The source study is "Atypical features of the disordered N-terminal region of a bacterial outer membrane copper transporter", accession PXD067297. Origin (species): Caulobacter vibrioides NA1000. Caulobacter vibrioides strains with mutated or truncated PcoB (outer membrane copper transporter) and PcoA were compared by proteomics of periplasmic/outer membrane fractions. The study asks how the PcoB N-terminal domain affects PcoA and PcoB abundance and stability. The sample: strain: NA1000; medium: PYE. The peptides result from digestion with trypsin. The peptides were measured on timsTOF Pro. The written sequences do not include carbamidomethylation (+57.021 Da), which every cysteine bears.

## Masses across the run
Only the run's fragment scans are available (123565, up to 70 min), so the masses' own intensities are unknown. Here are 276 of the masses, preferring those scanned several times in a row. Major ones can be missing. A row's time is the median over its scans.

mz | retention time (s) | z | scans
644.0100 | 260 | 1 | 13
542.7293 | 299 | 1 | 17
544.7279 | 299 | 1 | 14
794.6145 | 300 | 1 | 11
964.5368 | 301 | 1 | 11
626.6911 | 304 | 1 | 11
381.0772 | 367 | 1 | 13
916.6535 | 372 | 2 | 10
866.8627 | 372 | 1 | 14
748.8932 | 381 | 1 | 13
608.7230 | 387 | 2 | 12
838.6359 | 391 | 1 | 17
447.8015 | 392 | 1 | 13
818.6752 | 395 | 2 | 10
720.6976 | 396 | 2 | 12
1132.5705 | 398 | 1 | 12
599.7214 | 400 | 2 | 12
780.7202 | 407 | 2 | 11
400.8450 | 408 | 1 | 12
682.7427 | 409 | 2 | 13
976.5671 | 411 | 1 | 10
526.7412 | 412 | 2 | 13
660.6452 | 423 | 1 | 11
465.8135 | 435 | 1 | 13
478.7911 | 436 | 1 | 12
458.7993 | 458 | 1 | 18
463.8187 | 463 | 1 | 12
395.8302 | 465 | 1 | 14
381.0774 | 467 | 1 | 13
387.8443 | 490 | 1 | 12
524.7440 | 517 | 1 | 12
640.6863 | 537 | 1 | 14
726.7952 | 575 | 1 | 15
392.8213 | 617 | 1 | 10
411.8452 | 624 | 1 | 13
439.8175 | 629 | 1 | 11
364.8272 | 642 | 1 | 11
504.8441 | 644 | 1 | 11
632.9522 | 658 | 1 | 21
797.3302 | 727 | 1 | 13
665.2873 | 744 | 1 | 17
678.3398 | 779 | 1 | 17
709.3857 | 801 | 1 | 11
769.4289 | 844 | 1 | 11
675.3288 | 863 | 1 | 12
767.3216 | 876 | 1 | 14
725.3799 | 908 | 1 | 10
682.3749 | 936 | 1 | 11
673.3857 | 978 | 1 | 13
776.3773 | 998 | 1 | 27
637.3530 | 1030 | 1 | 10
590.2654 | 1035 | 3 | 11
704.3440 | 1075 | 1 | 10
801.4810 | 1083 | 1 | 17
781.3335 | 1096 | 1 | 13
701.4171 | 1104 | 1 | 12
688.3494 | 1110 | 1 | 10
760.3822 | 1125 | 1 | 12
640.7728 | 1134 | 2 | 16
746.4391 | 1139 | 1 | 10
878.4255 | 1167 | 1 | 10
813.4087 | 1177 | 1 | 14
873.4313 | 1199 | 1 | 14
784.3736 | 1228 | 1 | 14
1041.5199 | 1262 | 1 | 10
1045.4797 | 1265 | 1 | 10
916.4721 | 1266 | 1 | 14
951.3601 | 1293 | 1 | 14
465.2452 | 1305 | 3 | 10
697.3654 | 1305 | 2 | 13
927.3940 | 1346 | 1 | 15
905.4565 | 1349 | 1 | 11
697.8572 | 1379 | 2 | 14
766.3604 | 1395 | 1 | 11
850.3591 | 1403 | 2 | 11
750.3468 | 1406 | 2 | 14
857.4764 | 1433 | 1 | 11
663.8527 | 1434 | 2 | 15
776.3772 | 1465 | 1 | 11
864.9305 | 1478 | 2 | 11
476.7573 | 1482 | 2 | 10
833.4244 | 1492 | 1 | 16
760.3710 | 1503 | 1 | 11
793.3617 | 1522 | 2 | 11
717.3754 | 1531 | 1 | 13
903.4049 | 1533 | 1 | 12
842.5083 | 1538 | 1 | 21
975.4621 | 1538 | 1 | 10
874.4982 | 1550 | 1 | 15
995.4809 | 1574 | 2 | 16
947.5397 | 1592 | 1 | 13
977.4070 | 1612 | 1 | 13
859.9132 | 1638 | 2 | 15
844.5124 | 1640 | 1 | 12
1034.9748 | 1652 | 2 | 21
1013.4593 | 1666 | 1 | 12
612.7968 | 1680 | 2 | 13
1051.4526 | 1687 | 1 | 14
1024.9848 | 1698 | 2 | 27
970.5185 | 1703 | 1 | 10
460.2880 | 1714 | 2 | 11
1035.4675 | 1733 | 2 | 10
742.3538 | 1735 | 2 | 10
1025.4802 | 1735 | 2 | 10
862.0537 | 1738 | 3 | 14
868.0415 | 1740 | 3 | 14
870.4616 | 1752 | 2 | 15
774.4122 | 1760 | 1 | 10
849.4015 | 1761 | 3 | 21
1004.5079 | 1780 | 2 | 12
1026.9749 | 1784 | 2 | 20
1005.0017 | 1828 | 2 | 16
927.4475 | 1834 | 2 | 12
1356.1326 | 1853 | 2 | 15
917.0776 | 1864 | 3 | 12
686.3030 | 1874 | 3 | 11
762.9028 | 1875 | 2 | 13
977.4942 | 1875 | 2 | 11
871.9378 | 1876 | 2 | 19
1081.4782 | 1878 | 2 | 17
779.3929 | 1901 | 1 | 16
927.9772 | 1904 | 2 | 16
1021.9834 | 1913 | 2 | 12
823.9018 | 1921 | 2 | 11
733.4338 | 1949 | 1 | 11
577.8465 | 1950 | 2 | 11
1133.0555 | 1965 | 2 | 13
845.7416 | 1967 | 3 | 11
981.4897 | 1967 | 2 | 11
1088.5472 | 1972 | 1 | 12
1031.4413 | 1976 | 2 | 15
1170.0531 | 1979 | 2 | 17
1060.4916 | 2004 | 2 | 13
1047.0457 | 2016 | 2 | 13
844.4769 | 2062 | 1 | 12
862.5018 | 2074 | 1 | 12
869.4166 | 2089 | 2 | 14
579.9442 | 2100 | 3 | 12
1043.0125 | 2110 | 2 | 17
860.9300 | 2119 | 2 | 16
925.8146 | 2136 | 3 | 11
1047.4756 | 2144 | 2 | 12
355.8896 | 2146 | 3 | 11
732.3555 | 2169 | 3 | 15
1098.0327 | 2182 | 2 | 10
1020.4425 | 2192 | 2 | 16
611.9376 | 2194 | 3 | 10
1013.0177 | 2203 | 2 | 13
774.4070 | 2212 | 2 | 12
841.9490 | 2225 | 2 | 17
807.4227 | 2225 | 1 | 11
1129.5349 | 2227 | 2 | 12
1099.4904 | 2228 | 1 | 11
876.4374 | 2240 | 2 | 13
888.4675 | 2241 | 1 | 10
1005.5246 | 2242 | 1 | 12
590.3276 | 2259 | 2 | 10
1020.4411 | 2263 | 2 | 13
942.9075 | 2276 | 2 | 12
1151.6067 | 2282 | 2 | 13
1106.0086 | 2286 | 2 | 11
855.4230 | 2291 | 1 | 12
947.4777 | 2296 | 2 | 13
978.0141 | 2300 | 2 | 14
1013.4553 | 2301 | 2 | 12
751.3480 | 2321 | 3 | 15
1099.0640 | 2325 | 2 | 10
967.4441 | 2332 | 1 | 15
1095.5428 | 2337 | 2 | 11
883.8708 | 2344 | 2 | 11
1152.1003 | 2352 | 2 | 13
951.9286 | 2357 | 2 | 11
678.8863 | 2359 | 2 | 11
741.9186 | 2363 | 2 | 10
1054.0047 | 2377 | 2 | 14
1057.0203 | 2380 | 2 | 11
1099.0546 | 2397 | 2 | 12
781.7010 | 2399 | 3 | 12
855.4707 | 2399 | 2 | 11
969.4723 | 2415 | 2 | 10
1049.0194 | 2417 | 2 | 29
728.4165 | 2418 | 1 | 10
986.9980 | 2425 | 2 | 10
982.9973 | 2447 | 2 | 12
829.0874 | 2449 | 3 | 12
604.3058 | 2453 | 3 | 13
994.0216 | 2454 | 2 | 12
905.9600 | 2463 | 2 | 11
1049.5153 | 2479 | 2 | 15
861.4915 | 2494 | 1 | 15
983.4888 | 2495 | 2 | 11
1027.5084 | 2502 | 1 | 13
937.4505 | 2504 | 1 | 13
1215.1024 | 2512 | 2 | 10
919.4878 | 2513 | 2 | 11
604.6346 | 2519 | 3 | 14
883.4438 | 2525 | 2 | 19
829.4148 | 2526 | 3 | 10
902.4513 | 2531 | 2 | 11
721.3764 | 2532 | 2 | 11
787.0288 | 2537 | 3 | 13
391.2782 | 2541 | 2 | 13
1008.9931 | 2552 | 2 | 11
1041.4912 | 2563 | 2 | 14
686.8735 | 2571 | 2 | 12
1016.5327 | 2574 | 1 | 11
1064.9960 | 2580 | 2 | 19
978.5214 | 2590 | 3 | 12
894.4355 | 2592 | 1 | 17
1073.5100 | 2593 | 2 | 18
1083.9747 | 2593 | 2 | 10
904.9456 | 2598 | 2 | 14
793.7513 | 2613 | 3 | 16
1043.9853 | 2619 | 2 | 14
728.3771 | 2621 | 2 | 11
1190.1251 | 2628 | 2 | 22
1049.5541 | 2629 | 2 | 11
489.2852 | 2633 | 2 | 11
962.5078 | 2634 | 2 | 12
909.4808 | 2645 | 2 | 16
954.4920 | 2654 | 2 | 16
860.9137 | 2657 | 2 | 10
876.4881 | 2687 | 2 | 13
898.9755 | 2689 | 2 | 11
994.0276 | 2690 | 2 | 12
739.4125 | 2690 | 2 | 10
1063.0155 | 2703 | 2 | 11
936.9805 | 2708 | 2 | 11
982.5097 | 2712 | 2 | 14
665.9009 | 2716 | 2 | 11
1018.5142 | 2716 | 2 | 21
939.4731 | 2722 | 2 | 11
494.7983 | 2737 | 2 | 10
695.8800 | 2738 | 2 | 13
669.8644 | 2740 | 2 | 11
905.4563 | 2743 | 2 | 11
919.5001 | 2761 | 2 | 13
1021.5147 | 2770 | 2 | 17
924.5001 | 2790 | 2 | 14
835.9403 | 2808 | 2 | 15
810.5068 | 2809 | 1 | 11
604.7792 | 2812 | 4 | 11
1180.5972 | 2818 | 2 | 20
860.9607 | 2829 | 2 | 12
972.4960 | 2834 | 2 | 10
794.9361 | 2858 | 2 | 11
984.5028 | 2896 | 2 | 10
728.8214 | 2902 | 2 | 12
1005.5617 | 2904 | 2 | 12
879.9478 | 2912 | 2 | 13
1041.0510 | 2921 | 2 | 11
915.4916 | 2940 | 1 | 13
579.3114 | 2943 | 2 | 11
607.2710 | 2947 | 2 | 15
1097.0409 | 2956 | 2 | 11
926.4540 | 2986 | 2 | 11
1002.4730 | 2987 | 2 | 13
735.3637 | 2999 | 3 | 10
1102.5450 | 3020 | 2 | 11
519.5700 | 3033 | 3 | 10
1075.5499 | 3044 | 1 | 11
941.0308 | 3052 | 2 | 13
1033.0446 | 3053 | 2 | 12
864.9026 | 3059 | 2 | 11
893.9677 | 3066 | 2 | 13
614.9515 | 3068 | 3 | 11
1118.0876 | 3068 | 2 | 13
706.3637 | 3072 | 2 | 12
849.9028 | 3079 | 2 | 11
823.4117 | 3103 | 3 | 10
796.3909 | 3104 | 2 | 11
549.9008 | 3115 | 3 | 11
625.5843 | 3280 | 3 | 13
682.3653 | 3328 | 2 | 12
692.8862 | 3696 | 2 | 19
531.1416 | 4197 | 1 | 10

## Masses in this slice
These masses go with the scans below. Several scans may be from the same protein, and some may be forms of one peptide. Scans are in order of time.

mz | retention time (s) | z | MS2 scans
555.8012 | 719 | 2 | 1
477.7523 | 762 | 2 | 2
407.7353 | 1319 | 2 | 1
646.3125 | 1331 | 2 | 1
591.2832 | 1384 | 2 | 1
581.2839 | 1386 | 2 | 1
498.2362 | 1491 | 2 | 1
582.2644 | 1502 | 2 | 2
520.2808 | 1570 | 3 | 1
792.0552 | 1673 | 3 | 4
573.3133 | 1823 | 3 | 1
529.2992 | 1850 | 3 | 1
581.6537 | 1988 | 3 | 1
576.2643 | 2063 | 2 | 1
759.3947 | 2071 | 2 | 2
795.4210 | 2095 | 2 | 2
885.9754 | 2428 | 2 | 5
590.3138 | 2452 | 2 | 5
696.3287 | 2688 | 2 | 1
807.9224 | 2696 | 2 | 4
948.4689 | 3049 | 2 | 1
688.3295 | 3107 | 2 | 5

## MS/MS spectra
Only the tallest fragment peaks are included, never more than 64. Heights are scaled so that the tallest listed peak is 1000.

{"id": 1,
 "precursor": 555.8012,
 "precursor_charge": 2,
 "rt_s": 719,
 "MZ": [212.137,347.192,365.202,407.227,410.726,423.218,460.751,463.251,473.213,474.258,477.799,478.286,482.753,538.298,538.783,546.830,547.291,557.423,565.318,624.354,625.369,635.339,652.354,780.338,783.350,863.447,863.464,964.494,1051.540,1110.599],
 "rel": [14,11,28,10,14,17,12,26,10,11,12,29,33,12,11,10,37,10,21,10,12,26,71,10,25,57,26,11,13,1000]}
Potential peptides:
1. RAHLSSPNTK [near certain]
Identified fragments:
* 347.192 = b3-H2O
* 365.202 = b3
* 423.218 = b8-H2O²⁺
* 478.286 = b4
* 482.753 = b9²⁺
* 547.291 = parent-NH3²⁺
* 565.318 = b5
* 624.354 = a6
* 652.354 = b6
* 863.447 = b8
* 964.494 = b9
* 1110.599 = parent

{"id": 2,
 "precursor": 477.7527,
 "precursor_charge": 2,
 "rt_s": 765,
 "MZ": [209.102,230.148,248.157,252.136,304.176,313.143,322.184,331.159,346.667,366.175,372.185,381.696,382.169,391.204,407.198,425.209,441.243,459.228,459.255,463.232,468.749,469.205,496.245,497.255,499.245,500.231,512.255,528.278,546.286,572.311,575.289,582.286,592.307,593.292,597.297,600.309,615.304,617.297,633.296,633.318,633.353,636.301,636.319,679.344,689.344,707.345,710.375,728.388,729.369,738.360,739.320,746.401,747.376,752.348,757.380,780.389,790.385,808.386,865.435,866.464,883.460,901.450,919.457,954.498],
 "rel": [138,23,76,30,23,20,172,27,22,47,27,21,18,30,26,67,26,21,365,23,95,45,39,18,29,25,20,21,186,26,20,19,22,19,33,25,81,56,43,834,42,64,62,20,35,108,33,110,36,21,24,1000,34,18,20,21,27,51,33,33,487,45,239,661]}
Compared with scan 1, this peptide measures about 156.10 Da lighter. Shifted by that mass: scan 1's b3 to 209.102 (b2 here), b4 to 322.184 (b3 here), b8 to 707.345 (b7 here), b9 to 808.386 (b8 here).
Potential peptides:
1. AHLSSPNTK [near certain]
Identified fragments:
* 209.102 = b2
* 230.148 = y2-H2O
* 248.157 = y2
* 304.176 = b3-H2O
* 322.184 = b3
* 391.204 = b4-H2O
* 425.209 = internal HLSS
* 441.243 = y4-H2O
* 459.255 = y4
* 468.749 = parent-H2O²⁺
* 496.245 = b5
* 528.278 = y5-H2O
* 546.286 = y5
* 575.289 = b6-H2O
* 593.292 = b6
* 615.304 = y6-H2O
* 633.318 = y6
* 679.344 = a7
* 689.344 = b7-H2O
* 707.345 = b7
* 728.388 = y7-H2O
* 729.369 = y7-NH3
* 746.401 = y7
* 790.385 = b8-H2O
* 808.386 = b8
* 865.435 = y8-H2O
* 883.460 = y8
* 954.498 = parent

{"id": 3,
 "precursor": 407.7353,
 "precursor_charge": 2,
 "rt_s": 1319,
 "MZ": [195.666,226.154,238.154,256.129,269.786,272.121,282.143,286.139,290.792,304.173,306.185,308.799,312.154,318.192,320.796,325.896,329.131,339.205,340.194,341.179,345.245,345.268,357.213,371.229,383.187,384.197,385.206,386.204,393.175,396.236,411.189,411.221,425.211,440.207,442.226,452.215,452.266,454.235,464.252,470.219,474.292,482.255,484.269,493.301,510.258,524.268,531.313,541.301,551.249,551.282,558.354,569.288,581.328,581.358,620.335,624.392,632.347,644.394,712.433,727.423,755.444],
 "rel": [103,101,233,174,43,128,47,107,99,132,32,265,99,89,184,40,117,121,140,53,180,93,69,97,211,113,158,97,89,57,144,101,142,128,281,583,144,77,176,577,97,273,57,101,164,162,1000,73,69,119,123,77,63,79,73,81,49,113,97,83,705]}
Potential peptides:
1. ST(-h2o)IGEVVK [likely]
2. S(-h2o)TIGEVVK [long shot]
These differ only in where the modification sits.
Identified fragments for the first candidate:
* 286.139 = internal GEV
* 341.179 = b4
* 345.245 = y3
* 383.187 = internal T(-h2o)IGE
* 385.206 = internal GEVV
* 442.226 = a5
* 452.215 = b5-H2O
* 470.219 = b5
* 474.292 = y4
* 531.313 = y5
* 551.282 = b6-H2O
* 569.288 = b6
* 644.394 = y6
* 727.423 = y7

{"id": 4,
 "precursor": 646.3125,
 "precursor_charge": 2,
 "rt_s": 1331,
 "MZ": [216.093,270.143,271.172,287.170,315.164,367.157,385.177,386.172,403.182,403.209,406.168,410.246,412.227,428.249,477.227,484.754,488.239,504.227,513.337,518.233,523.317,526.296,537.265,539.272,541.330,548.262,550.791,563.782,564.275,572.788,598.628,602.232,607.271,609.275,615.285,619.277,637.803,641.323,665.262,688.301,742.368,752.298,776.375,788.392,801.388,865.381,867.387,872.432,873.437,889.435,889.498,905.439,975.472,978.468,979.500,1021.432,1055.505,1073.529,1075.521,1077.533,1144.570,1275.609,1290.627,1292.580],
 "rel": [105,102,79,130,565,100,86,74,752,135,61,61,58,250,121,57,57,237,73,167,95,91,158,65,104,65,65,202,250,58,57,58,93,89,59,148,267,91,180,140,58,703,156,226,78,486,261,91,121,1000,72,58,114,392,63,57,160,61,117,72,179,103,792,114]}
Potential peptides:
1. KAAPASDFTPSAE [near certain]
Identified fragments:
* 271.172 = b3
* 385.177 = y4-H2O
* 403.182 = y4
* 484.754 = b10-H2O²⁺
* 504.227 = y5
* 526.296 = b6
* 537.265 = b11²⁺
* 563.782 = b12-H2O²⁺
* 564.275 = b12-NH3²⁺
* 572.788 = b12²⁺
* 637.803 = parent-NH3²⁺
* 641.323 = b7
* 788.392 = b8
* 872.432 = b9-NH3
* 889.435 = b9
* 1021.432 = y10
* 1055.505 = b11-H2O
* 1073.529 = b11
* 1144.570 = b12

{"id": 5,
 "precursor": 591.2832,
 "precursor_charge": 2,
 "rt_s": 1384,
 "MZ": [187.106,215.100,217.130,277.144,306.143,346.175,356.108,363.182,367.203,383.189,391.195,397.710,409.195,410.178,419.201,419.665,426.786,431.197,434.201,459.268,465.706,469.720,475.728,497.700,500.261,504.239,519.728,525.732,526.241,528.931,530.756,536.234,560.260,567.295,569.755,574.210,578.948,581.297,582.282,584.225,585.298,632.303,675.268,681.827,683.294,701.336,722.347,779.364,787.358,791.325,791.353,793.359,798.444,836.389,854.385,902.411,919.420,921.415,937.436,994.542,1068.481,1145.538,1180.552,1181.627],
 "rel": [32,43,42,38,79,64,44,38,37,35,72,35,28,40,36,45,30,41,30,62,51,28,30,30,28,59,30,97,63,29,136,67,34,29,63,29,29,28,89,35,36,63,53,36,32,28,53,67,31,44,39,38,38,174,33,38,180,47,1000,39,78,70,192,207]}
Potential peptides:
1. LMTGFQNGGEK [near certain]
Identified fragments:
* 306.143 = internal TGF
* 346.175 = b3
* 410.178 = y8-NH3²⁺
* 434.201 = internal TGFQ
* 504.239 = y5
* 525.732 = y10-H2O²⁺
* 582.282 = parent-H2O²⁺
* 632.303 = y6
* 779.364 = y7
* 836.389 = y8
* 919.420 = y9-H2O
* 937.436 = y9
* 1068.481 = y10

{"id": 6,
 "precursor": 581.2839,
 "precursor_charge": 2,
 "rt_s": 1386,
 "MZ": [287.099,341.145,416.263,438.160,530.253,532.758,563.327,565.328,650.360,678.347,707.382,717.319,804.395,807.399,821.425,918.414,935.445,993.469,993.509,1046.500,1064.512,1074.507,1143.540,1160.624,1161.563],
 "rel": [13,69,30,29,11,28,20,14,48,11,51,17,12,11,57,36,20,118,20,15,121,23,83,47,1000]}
Potential peptides:
1. PAGDNGSFLQR [near certain]
Identified fragments:
* 287.099 = internal GDN
* 341.145 = b4
* 416.263 = y3
* 438.160 = b5-NH3
* 532.758 = y10²⁺
* 563.327 = y4
* 650.360 = y5
* 707.382 = y6
* 804.395 = y7-NH3
* 821.425 = y7
* 993.469 = y9
* 1046.500 = y10-H2O
* 1064.512 = y10
* 1161.563 = parent

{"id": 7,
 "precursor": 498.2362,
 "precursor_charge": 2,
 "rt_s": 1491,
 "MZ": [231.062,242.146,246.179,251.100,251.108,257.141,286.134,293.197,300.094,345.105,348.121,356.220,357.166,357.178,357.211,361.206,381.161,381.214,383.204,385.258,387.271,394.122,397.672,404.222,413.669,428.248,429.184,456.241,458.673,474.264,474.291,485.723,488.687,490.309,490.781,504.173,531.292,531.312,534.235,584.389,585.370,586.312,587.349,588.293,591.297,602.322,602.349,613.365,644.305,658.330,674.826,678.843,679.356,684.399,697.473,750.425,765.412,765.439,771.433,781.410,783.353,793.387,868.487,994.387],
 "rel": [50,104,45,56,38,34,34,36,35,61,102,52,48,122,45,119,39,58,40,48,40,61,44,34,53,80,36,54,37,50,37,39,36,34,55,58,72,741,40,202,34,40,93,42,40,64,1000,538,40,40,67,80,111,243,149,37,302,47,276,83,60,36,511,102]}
Potential peptides:
1. DDYAGLDVK [near certain]
Identified fragments:
* 231.062 = b2
* 246.179 = y2
* 357.178 = internal AGLD
* 361.206 = y3
* 383.204 = y7²⁺
* 394.122 = b3
* 474.291 = y4
* 504.173 = b5-H2O
* 531.312 = y5
* 602.349 = y6
* 765.412 = y7

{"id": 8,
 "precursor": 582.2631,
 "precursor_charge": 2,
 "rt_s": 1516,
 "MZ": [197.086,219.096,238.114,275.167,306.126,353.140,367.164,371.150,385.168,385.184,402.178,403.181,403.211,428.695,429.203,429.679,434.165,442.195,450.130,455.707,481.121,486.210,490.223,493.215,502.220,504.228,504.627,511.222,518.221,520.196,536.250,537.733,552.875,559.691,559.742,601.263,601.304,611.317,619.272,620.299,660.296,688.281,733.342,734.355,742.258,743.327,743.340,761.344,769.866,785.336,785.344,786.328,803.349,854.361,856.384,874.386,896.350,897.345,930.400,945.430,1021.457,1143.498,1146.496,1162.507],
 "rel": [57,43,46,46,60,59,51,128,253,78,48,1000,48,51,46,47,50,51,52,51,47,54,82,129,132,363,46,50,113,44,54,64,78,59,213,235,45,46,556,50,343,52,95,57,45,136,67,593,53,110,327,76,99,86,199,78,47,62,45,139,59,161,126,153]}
Against scan 4, the neutral mass is about 128.10 Da lighter. Shared peaks include scan 4's y4 and y5. Shifted by that mass: scan 4's b8 to 660.296 (b7 here), b9 to 761.344 (b8 here), b11 to 945.430 (b10 here).
Potential peptides:
1. AAPASDFTPSAE [very likely]
Identified fragments:
* 219.096 = y2
* 306.126 = y3
* 385.168 = y4-H2O
* 403.181 = y4
* 504.228 = y5
* 518.221 = internal PASDF
* 619.272 = internal PASDFT
* 660.296 = b7
* 743.340 = b8-H2O
* 761.344 = b8
* 945.430 = b10

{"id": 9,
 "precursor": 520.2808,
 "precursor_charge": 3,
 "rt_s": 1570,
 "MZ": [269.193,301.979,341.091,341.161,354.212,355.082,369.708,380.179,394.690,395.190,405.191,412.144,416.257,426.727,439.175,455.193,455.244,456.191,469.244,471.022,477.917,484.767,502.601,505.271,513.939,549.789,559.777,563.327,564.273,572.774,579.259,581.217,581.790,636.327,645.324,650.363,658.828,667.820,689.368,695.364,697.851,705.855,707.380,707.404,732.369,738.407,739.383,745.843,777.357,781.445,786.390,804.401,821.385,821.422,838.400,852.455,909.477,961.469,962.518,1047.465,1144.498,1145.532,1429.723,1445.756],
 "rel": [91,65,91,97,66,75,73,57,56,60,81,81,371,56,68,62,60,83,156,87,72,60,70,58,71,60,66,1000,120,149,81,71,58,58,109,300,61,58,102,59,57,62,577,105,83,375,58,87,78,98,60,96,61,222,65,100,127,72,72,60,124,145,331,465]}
Compared with scan 6, the neutral mass is about 397.27 Da heavier. Shared peaks include that scan's y3, y4, y5, y6 and y7. Moved by the same mass: scan 6's b4 to 738.407 (b8 here).
Potential peptides:
1. LGVKPAGDNGSFLQR [near certain]
Identified fragments:
* 354.212 = internal KPAG
* 369.708 = b8²⁺
* 416.257 = y3
* 426.727 = b9²⁺
* 455.244 = b10²⁺
* 563.327 = y4
* 572.774 = y11-NH3²⁺
* 636.327 = y12-H2O²⁺
* 645.324 = y12²⁺
* 650.363 = y5
* 689.368 = y6-H2O
* 707.380 = y6
* 738.407 = b8
* 804.401 = y7-NH3
* 821.422 = y7
* 852.455 = b9
* 909.477 = b10
* 1047.465 = y10-NH3
* 1445.756 = y14

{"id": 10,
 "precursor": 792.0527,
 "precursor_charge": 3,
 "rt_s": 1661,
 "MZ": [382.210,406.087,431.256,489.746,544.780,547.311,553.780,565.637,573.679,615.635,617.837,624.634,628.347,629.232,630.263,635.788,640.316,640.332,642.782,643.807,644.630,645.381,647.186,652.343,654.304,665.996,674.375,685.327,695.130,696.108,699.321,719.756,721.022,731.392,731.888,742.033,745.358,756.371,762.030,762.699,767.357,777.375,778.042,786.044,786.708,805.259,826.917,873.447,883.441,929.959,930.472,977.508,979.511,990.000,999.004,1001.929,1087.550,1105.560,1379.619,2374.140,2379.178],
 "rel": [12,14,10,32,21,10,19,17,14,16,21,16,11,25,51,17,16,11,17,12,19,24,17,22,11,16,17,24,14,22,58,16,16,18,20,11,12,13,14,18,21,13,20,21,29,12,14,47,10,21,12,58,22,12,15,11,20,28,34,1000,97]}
Potential peptides:
1. TNYHNPADDLKQPIDYTAAAR [very likely]
Identified fragments:
* 544.780 = y10-NH3²⁺
* 630.263 = b5
* 652.343 = y6
* 665.996 = y18³⁺
* 699.321 = b12²⁺
* 731.392 = y13²⁺
* 731.888 = y13²⁺ isotope
* 767.357 = y7
* 786.044 = parent-H2O³⁺
* 929.959 = y17²⁺
* 977.508 = y9
* 990.000 = y18-NH3²⁺
* 1087.550 = y10-H2O
* 1105.560 = y10
* 1379.619 = b12-H2O
* 2374.140 = parent

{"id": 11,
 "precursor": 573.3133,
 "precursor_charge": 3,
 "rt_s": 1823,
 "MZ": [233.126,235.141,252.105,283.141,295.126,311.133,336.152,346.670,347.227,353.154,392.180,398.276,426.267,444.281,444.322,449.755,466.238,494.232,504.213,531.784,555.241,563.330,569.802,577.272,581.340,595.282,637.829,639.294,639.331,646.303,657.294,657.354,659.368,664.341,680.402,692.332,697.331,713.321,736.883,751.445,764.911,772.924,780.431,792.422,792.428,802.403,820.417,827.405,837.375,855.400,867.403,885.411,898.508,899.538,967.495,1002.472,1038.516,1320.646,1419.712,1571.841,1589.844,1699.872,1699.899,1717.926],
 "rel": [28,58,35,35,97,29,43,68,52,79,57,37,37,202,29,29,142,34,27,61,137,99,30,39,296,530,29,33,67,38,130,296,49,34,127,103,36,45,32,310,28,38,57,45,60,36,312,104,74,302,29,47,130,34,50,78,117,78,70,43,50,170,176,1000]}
Potential peptides:
1. KGLVGSDYFAVHPTVK [near certain]
Identified fragments:
* 347.227 = y3
* 398.276 = b4
* 426.267 = y4-H2O
* 444.281 = y4
* 449.755 = y8²⁺
* 563.330 = y5-H2O
* 581.340 = y5
* 637.829 = b12²⁺
* 657.354 = b7
* 680.402 = y6
* 736.883 = b14²⁺
* 751.445 = y7
* 792.422 = a8
* 802.403 = b8-H2O
* 820.417 = b8
* 898.508 = y8
* 967.495 = b9
* 1038.516 = b10
* 1320.646 = y12
* 1419.712 = y13
* 1571.841 = b15
* 1589.844 = y15
* 1717.926 = parent

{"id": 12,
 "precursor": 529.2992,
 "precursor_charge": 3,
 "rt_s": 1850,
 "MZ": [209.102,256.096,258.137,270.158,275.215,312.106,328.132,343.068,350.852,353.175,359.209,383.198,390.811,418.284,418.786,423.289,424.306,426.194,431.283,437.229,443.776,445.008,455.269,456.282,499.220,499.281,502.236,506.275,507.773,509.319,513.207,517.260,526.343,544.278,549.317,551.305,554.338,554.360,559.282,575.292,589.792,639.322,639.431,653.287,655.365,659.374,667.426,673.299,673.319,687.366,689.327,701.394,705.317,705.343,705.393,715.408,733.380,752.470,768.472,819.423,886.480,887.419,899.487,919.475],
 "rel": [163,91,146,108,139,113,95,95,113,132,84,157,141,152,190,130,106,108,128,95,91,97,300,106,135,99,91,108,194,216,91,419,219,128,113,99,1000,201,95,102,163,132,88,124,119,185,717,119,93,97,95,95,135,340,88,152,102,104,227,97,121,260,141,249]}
Potential peptides:
1. RGAIGVITLSTPSGEK [very likely]
Identified fragments:
* 353.175 = y7²⁺
* 455.269 = b5
* 507.773 = y10-H2O²⁺
* 517.260 = y5
* 526.343 = a6
* 554.338 = b6
* 639.431 = a7
* 667.426 = b7
* 705.343 = y7
* 768.472 = b8
* 919.475 = y9

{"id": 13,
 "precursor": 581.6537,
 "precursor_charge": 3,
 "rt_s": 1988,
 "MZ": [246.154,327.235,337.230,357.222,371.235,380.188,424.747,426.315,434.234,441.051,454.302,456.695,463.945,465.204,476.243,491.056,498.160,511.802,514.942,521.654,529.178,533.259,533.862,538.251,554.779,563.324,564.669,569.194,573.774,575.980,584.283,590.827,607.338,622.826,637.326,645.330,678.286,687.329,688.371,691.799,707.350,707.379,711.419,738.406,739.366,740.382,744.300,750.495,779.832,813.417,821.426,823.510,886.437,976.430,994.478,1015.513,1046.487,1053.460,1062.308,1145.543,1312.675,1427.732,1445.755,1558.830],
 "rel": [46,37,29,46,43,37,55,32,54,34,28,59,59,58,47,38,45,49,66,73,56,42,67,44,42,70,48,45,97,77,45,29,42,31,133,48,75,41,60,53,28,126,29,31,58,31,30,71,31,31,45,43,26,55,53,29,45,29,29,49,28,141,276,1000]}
Compared with scan 9, the neutral mass is about 184.12 Da heavier. The peaks in common include that scan's y4, y6, y7, y12²⁺ and y14.
Potential peptides:
1. ALLGVKPAGDNGSFLQR [likely]
Identified fragments:
* 454.302 = b5
* 563.324 = y4
* 575.980 = parent-NH3³⁺
* 590.827 = b13²⁺
* 645.330 = y12²⁺
* 707.379 = y6
* 750.495 = b8
* 821.426 = y7
* 976.430 = y9-NH3
* 1046.487 = y10-H2O
* 1427.732 = y14-H2O
* 1445.755 = y14
* 1558.830 = y15

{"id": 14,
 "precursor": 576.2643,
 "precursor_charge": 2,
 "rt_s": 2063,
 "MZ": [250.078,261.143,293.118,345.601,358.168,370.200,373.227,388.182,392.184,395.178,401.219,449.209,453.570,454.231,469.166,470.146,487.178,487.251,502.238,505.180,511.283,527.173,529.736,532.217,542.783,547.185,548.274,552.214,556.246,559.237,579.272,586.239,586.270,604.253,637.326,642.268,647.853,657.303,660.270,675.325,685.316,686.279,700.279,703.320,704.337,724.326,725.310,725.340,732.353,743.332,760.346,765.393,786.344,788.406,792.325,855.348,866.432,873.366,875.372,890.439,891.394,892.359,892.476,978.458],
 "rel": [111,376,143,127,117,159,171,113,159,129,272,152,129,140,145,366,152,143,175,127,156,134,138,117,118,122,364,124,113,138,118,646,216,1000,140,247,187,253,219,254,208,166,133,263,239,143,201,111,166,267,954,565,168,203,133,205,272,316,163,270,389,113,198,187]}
Potential peptides:
1. SESSNVVGMIE [near certain]
Identified fragments:
* 261.143 = y2
* 388.182 = internal SSNV
* 392.184 = y3
* 401.219 = internal VGMI
* 449.209 = y4
* 487.178 = b5-H2O
* 505.180 = b5
* 548.274 = y5
* 586.239 = b6-H2O
* 604.253 = b6
* 675.325 = a7
* 685.316 = b7-H2O
* 703.320 = b7
* 732.353 = a8
* 743.332 = b8-NH3
* 760.346 = b8
* 873.366 = b9-H2O
* 891.394 = b9

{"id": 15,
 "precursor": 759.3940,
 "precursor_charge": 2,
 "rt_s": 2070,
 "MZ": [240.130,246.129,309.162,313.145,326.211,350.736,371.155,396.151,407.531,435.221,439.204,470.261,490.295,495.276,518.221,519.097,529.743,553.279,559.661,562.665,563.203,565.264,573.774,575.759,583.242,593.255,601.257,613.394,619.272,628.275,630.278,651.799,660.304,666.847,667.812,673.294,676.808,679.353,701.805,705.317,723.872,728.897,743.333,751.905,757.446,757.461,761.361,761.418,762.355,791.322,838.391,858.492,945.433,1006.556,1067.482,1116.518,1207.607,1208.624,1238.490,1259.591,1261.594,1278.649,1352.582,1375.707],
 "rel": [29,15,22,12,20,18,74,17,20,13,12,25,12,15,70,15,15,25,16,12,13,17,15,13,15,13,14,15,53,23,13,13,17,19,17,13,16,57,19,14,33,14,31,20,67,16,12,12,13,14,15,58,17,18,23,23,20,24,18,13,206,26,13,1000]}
Compared with scan 8, the neutral mass is about 354.26 Da heavier. Shared peaks include that scan's b7, b8 and b10. Shifted by that mass: that scan's y4 to 757.446 (y7 here), y5 to 858.492 (y8 here).
Potential peptides:
1. AAPASDFTPSAEIIK [near certain]
Identified fragments:
* 240.130 = b3
* 371.155 = internal PASD
* 518.221 = internal PASDF
* 619.272 = internal PASDFT
* 660.304 = b7
* 679.353 = y13-H2O²⁺
* 723.872 = y14²⁺
* 743.333 = b8-H2O
* 757.446 = y7
* 761.361 = b8
* 858.492 = y8
* 945.433 = b10
* 1207.607 = y11
* 1278.649 = y12
* 1375.707 = y13

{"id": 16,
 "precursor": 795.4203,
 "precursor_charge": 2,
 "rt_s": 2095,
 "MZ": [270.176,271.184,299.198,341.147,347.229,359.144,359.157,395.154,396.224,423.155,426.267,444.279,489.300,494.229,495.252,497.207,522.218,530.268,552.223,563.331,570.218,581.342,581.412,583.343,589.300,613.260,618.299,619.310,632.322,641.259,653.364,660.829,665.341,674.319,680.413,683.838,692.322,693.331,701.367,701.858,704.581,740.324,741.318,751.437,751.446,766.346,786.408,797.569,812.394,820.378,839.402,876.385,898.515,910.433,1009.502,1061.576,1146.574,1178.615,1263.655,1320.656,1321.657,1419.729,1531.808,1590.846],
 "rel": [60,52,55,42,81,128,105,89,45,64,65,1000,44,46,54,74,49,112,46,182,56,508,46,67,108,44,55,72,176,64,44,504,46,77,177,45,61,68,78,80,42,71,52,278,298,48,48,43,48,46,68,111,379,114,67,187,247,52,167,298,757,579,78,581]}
Against scan 11, this peptide measures about 128.09 Da lighter. Recurring here: scan 11's y3, y4, y5, y6, y7, y8, y12 and y13. Moved by the same mass: that scan's b4 to 270.176 (b3 here), b8 to 692.322 (b7 here), b9 to 839.402 (b8 here), b10 to 910.433 (b9 here).
Potential peptides:
1. GLVGSDYFAVHPTVK [near certain]
Identified fragments:
* 270.176 = b3
* 347.229 = y3
* 359.157 = internal VGSD
* 396.224 = b5-H2O
* 426.267 = y4-H2O
* 444.279 = y4
* 563.331 = y5-H2O
* 581.342 = y5
* 632.322 = y11²⁺
* 660.829 = y12²⁺
* 674.319 = b7-H2O
* 680.413 = y6
* 692.322 = b7
* 701.367 = y13-H2O²⁺
* 701.858 = y13-NH3²⁺
* 751.446 = y7
* 786.408 = parent-H2O²⁺
* 839.402 = b8
* 898.515 = y8
* 910.433 = b9
* 1009.502 = b10
* 1061.576 = y9
* 1146.574 = b11
* 1263.655 = y11
* 1320.656 = y12
* 1419.729 = y13

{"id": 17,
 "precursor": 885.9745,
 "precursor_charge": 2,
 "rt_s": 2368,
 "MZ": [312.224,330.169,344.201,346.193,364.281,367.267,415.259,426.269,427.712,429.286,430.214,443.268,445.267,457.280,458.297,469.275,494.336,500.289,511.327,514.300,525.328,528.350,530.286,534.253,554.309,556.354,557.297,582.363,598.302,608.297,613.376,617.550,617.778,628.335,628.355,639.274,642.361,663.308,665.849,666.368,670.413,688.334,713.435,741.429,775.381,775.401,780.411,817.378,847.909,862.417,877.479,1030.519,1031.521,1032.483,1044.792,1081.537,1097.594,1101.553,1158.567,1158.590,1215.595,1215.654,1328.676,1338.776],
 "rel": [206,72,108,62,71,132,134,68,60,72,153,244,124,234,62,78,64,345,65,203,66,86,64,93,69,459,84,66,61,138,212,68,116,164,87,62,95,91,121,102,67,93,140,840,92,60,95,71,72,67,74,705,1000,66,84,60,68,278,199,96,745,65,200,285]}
Potential peptides:
1. IVVMLGGAPASIQTEER [near certain]
Identified fragments:
* 312.224 = b3
* 344.201 = internal VML
* 443.268 = b4
* 534.253 = y4
* 556.354 = b5
* 608.297 = y12²⁺
* 613.376 = b6
* 713.435 = a8
* 741.429 = b8
* 775.401 = y6
* 862.417 = y7
* 877.479 = parent-NH3²⁺
* 1030.519 = y9
* 1101.553 = y10
* 1158.567 = y11
* 1215.595 = y12
* 1328.676 = y13

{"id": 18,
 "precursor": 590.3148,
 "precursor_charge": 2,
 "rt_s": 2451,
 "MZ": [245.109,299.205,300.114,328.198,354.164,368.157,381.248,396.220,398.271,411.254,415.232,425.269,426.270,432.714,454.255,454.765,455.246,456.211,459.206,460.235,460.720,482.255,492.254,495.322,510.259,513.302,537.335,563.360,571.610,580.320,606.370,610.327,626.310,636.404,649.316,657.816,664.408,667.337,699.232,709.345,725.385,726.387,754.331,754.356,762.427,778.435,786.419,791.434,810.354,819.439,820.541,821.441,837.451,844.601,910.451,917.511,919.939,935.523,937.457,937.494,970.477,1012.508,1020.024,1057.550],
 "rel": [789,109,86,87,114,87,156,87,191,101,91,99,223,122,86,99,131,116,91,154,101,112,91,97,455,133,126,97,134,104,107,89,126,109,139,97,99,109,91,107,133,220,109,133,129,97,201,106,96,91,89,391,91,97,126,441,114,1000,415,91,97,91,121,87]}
Potential peptides:
1. VGIGVSPDPLPE [likely]
Identified fragments:
* 245.109 = y2
* 426.270 = b5
* 455.246 = y4
* 513.302 = b6
* 649.316 = y6-H2O
* 667.337 = y6
* 725.385 = b8
* 754.356 = y7
* 910.451 = y9
* 917.511 = b10-H2O
* 935.523 = b10

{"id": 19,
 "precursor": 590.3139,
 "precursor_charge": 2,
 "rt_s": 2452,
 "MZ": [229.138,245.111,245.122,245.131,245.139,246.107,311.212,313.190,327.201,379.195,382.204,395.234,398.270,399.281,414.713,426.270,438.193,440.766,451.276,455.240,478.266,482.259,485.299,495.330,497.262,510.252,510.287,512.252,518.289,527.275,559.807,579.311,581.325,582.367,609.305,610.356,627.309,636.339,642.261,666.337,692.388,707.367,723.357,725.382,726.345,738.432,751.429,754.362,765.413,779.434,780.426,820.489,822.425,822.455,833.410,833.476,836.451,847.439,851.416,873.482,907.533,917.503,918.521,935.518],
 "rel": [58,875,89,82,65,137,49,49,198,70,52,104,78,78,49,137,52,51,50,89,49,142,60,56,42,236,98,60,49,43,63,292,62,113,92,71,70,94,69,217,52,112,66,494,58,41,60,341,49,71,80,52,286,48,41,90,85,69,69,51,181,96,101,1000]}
Potential peptides:
1. VGIGVSPDPLPE [near certain]
Identified fragments:
* 245.111 = y2
* 327.201 = b4
* 426.270 = b5
* 610.356 = b7
* 707.367 = b8-H2O
* 725.382 = b8
* 754.362 = y7
* 822.425 = b9
* 917.503 = b10-H2O
* 935.518 = b10

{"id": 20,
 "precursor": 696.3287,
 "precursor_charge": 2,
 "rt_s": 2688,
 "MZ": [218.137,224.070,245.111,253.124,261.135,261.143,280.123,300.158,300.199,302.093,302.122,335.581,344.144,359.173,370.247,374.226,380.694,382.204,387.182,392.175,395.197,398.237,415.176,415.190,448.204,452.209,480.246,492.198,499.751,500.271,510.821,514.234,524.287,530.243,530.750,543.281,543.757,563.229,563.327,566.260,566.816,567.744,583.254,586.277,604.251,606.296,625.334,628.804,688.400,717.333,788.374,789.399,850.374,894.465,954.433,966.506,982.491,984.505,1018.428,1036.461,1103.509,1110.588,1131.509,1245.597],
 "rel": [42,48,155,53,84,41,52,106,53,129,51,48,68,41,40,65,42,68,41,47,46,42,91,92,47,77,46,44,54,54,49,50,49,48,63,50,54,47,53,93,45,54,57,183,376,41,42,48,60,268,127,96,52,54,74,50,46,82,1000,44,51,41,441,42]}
Potential peptides:
1. THM(ox)AFLADDLLE [near certain]
Identified fragments:
* 261.143 = y2
* 344.144 = internal DDL
* 359.173 = b6²⁺
* 374.226 = y3
* 452.209 = b8²⁺
* 566.260 = b10²⁺
* 586.277 = y5-H2O
* 604.251 = b5
* 717.333 = b6
* 788.374 = b7
* 954.433 = b9-CH4SO
* 1018.428 = b9
* 1103.509 = a10
* 1131.509 = b10

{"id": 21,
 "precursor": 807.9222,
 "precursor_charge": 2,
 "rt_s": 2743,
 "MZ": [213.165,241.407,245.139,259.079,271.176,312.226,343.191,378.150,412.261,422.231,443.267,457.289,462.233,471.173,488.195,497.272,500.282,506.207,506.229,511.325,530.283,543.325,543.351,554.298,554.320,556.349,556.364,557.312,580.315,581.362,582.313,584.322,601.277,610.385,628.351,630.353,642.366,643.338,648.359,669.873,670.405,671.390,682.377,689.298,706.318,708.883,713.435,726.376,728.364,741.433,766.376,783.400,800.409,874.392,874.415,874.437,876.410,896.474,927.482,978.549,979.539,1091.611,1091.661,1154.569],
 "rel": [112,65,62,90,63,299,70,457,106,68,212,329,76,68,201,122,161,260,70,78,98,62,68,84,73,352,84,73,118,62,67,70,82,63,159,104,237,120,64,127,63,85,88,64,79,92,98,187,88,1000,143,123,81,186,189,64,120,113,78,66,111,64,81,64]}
Against scan 17, the neutral mass is about 156.10 Da lighter. Shared peaks include scan 17's b3, b4, b5 and b8. Shifted by that mass: scan 17's y4 to 378.150 (y3 here), y7 to 706.318 (y6 here), y9 to 874.415 (y8 here).
Potential peptides:
1. IVVMLGGAPASIQTEE [near certain]
Identified fragments:
* 312.226 = b3
* 378.150 = y3
* 443.267 = b4
* 488.195 = y4-H2O
* 497.272 = internal PASIQ
* 506.207 = y4
* 556.349 = b5
* 601.277 = y5-H2O
* 670.405 = b7
* 689.298 = y6-NH3
* 706.318 = y6
* 713.435 = a8
* 741.433 = b8
* 874.415 = y8
* 978.549 = b11-H2O
* 1091.611 = b12-H2O
* 1154.569 = y12-H2O

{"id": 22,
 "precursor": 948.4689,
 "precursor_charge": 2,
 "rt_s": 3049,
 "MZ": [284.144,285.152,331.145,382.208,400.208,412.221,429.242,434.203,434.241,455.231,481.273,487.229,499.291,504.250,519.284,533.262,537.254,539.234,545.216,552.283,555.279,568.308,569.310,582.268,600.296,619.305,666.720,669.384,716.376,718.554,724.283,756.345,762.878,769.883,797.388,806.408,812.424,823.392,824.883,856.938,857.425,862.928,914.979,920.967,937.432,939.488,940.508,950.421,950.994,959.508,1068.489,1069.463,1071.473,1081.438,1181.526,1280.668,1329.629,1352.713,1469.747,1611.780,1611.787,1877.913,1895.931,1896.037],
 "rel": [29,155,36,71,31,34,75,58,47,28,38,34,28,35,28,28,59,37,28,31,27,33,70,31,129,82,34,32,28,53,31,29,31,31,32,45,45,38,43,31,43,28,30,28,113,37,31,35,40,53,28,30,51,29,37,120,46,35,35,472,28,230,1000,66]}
Potential peptides:
1. QGVPSVFLMTGFQNGGEK [long shot]
Identified fragments:
* 285.152 = b3
* 382.208 = b4
* 434.203 = internal TGFQ
* 504.250 = y5
* 568.308 = b6
* 797.388 = y15-H2O²⁺
* 806.408 = y15²⁺
* 937.432 = y9
* 959.508 = b9
* 1068.489 = y10
* 1611.780 = y15
* 1895.931 = parent

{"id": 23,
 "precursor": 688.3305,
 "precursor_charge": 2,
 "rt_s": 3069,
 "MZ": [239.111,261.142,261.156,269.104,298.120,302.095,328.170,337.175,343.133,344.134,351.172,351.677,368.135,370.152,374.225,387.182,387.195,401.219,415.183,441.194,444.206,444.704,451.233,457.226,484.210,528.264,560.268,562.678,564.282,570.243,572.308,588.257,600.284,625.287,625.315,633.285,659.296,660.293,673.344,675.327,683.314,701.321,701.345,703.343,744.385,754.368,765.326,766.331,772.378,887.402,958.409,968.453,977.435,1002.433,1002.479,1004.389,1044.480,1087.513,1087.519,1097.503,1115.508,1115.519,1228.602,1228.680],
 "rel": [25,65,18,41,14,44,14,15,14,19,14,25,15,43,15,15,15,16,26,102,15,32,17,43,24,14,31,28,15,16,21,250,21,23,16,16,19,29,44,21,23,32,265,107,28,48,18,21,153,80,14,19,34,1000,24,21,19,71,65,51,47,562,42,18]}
Against scan 20, the neutral mass is about 16.00 Da lighter. Recurring here: scan 20's y2 and y3. Moved by the same mass, divided by the ion's charge: scan 20's b5 to 588.257, b6 to 701.345, b6²⁺ to 351.172, b7 to 772.378, b8²⁺ to 444.206.
Potential peptides:
1. THMAFLADDLLE [near certain]
Identified fragments:
* 239.111 = b2
* 261.142 = y2
* 269.104 = internal HM
* 302.095 = internal ADD
* 351.172 = b6²⁺
* 370.152 = b3
* 374.225 = y3
* 415.183 = internal LADD
* 441.194 = b4
* 444.206 = b8²⁺
* 457.226 = internal DDLL
* 570.243 = b5-H2O
* 588.257 = b5
* 673.344 = a6
* 675.327 = y6
* 701.345 = b6
* 744.385 = a7
* 754.368 = b7-H2O
* 772.378 = b7
* 887.402 = b8
* 1002.433 = b9
* 1087.519 = a10
* 1097.503 = b10-H2O
* 1115.519 = b10
* 1228.602 = b11

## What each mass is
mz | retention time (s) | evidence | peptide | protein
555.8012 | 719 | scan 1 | RAHLSSPNTK | Aminopeptidase (A0A0H3CBT6)
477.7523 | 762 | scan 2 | AHLSSPNTK | Aminopeptidase (A0A0H3CBT6)
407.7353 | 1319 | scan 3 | ST(-h2o)IGEVVK (site uncertain) | Aminopeptidase (A0A0H3CBT6)
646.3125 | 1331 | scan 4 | KAAPASDFTPSAE | Aminopeptidase (A0A0H3CBT6)
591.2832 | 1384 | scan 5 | LMTGFQNGGEK | Aminopeptidase (A0A0H3CBT6)
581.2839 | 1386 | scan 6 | PAGDNGSFLQR | Aminopeptidase (A0A0H3CBT6)
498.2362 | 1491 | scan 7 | DDYAGLDVK | Aminopeptidase (A0A0H3CBT6)
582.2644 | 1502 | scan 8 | AAPASDFTPSAE | Aminopeptidase (A0A0H3CBT6)
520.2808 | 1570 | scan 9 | LGVKPAGDNGSFLQR | Aminopeptidase (A0A0H3CBT6)
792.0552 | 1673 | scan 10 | TNYHNPADDLKQPIDYTAAAR | Aminopeptidase (A0A0H3CBT6)
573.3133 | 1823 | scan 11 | KGLVGSDYFAVHPTVK | Aminopeptidase (A0A0H3CBT6)
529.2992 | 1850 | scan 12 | RGAIGVITLSTPSGEK | Aminopeptidase (A0A0H3CBT6)
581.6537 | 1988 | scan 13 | ALLGVKPAGDNGSFLQR (uncertain) | Aminopeptidase (A0A0H3CBT6), if the peptide is right
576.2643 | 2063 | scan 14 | SESSNVVGMIE | Aminopeptidase (A0A0H3CBT6)
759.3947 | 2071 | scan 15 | AAPASDFTPSAEIIK | Aminopeptidase (A0A0H3CBT6)
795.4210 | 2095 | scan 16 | GLVGSDYFAVHPTVK | Aminopeptidase (A0A0H3CBT6)
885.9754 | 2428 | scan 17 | IVVMLGGAPASIQTEER | Aminopeptidase (A0A0H3CBT6)
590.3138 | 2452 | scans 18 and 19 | VGIGVSPDPLPE | Aminopeptidase (A0A0H3CBT6)
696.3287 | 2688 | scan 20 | THM(ox)AFLADDLLE | Aminopeptidase (A0A0H3CBT6)
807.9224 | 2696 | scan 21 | IVVMLGGAPASIQTEE | Aminopeptidase (A0A0H3CBT6)
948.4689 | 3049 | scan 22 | QGVPSVFLMTGFQNGGEK (only a guess) | Aminopeptidase (A0A0H3CBT6), if the peptide is right
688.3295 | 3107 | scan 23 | THMAFLADDLLE | Aminopeptidase (A0A0H3CBT6)

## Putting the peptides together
- Scans 1, 2, 3, 4, 5, 6, 7, 8, 9, 10, 11, 12, 14, 15, 16, 17, 19, 20, 21 and 23: 19 peptides of Aminopeptidase (CCNA_02933, A0A0H3CBT6). These scans cover residues 42-69, 92-106, 170-178, 181-206, 213-228, 316-326, 401-416, 446-453, 459-470, 492-502 and 510-530 of its 571 residues. Scans 13, 18 and 22 may belong here too.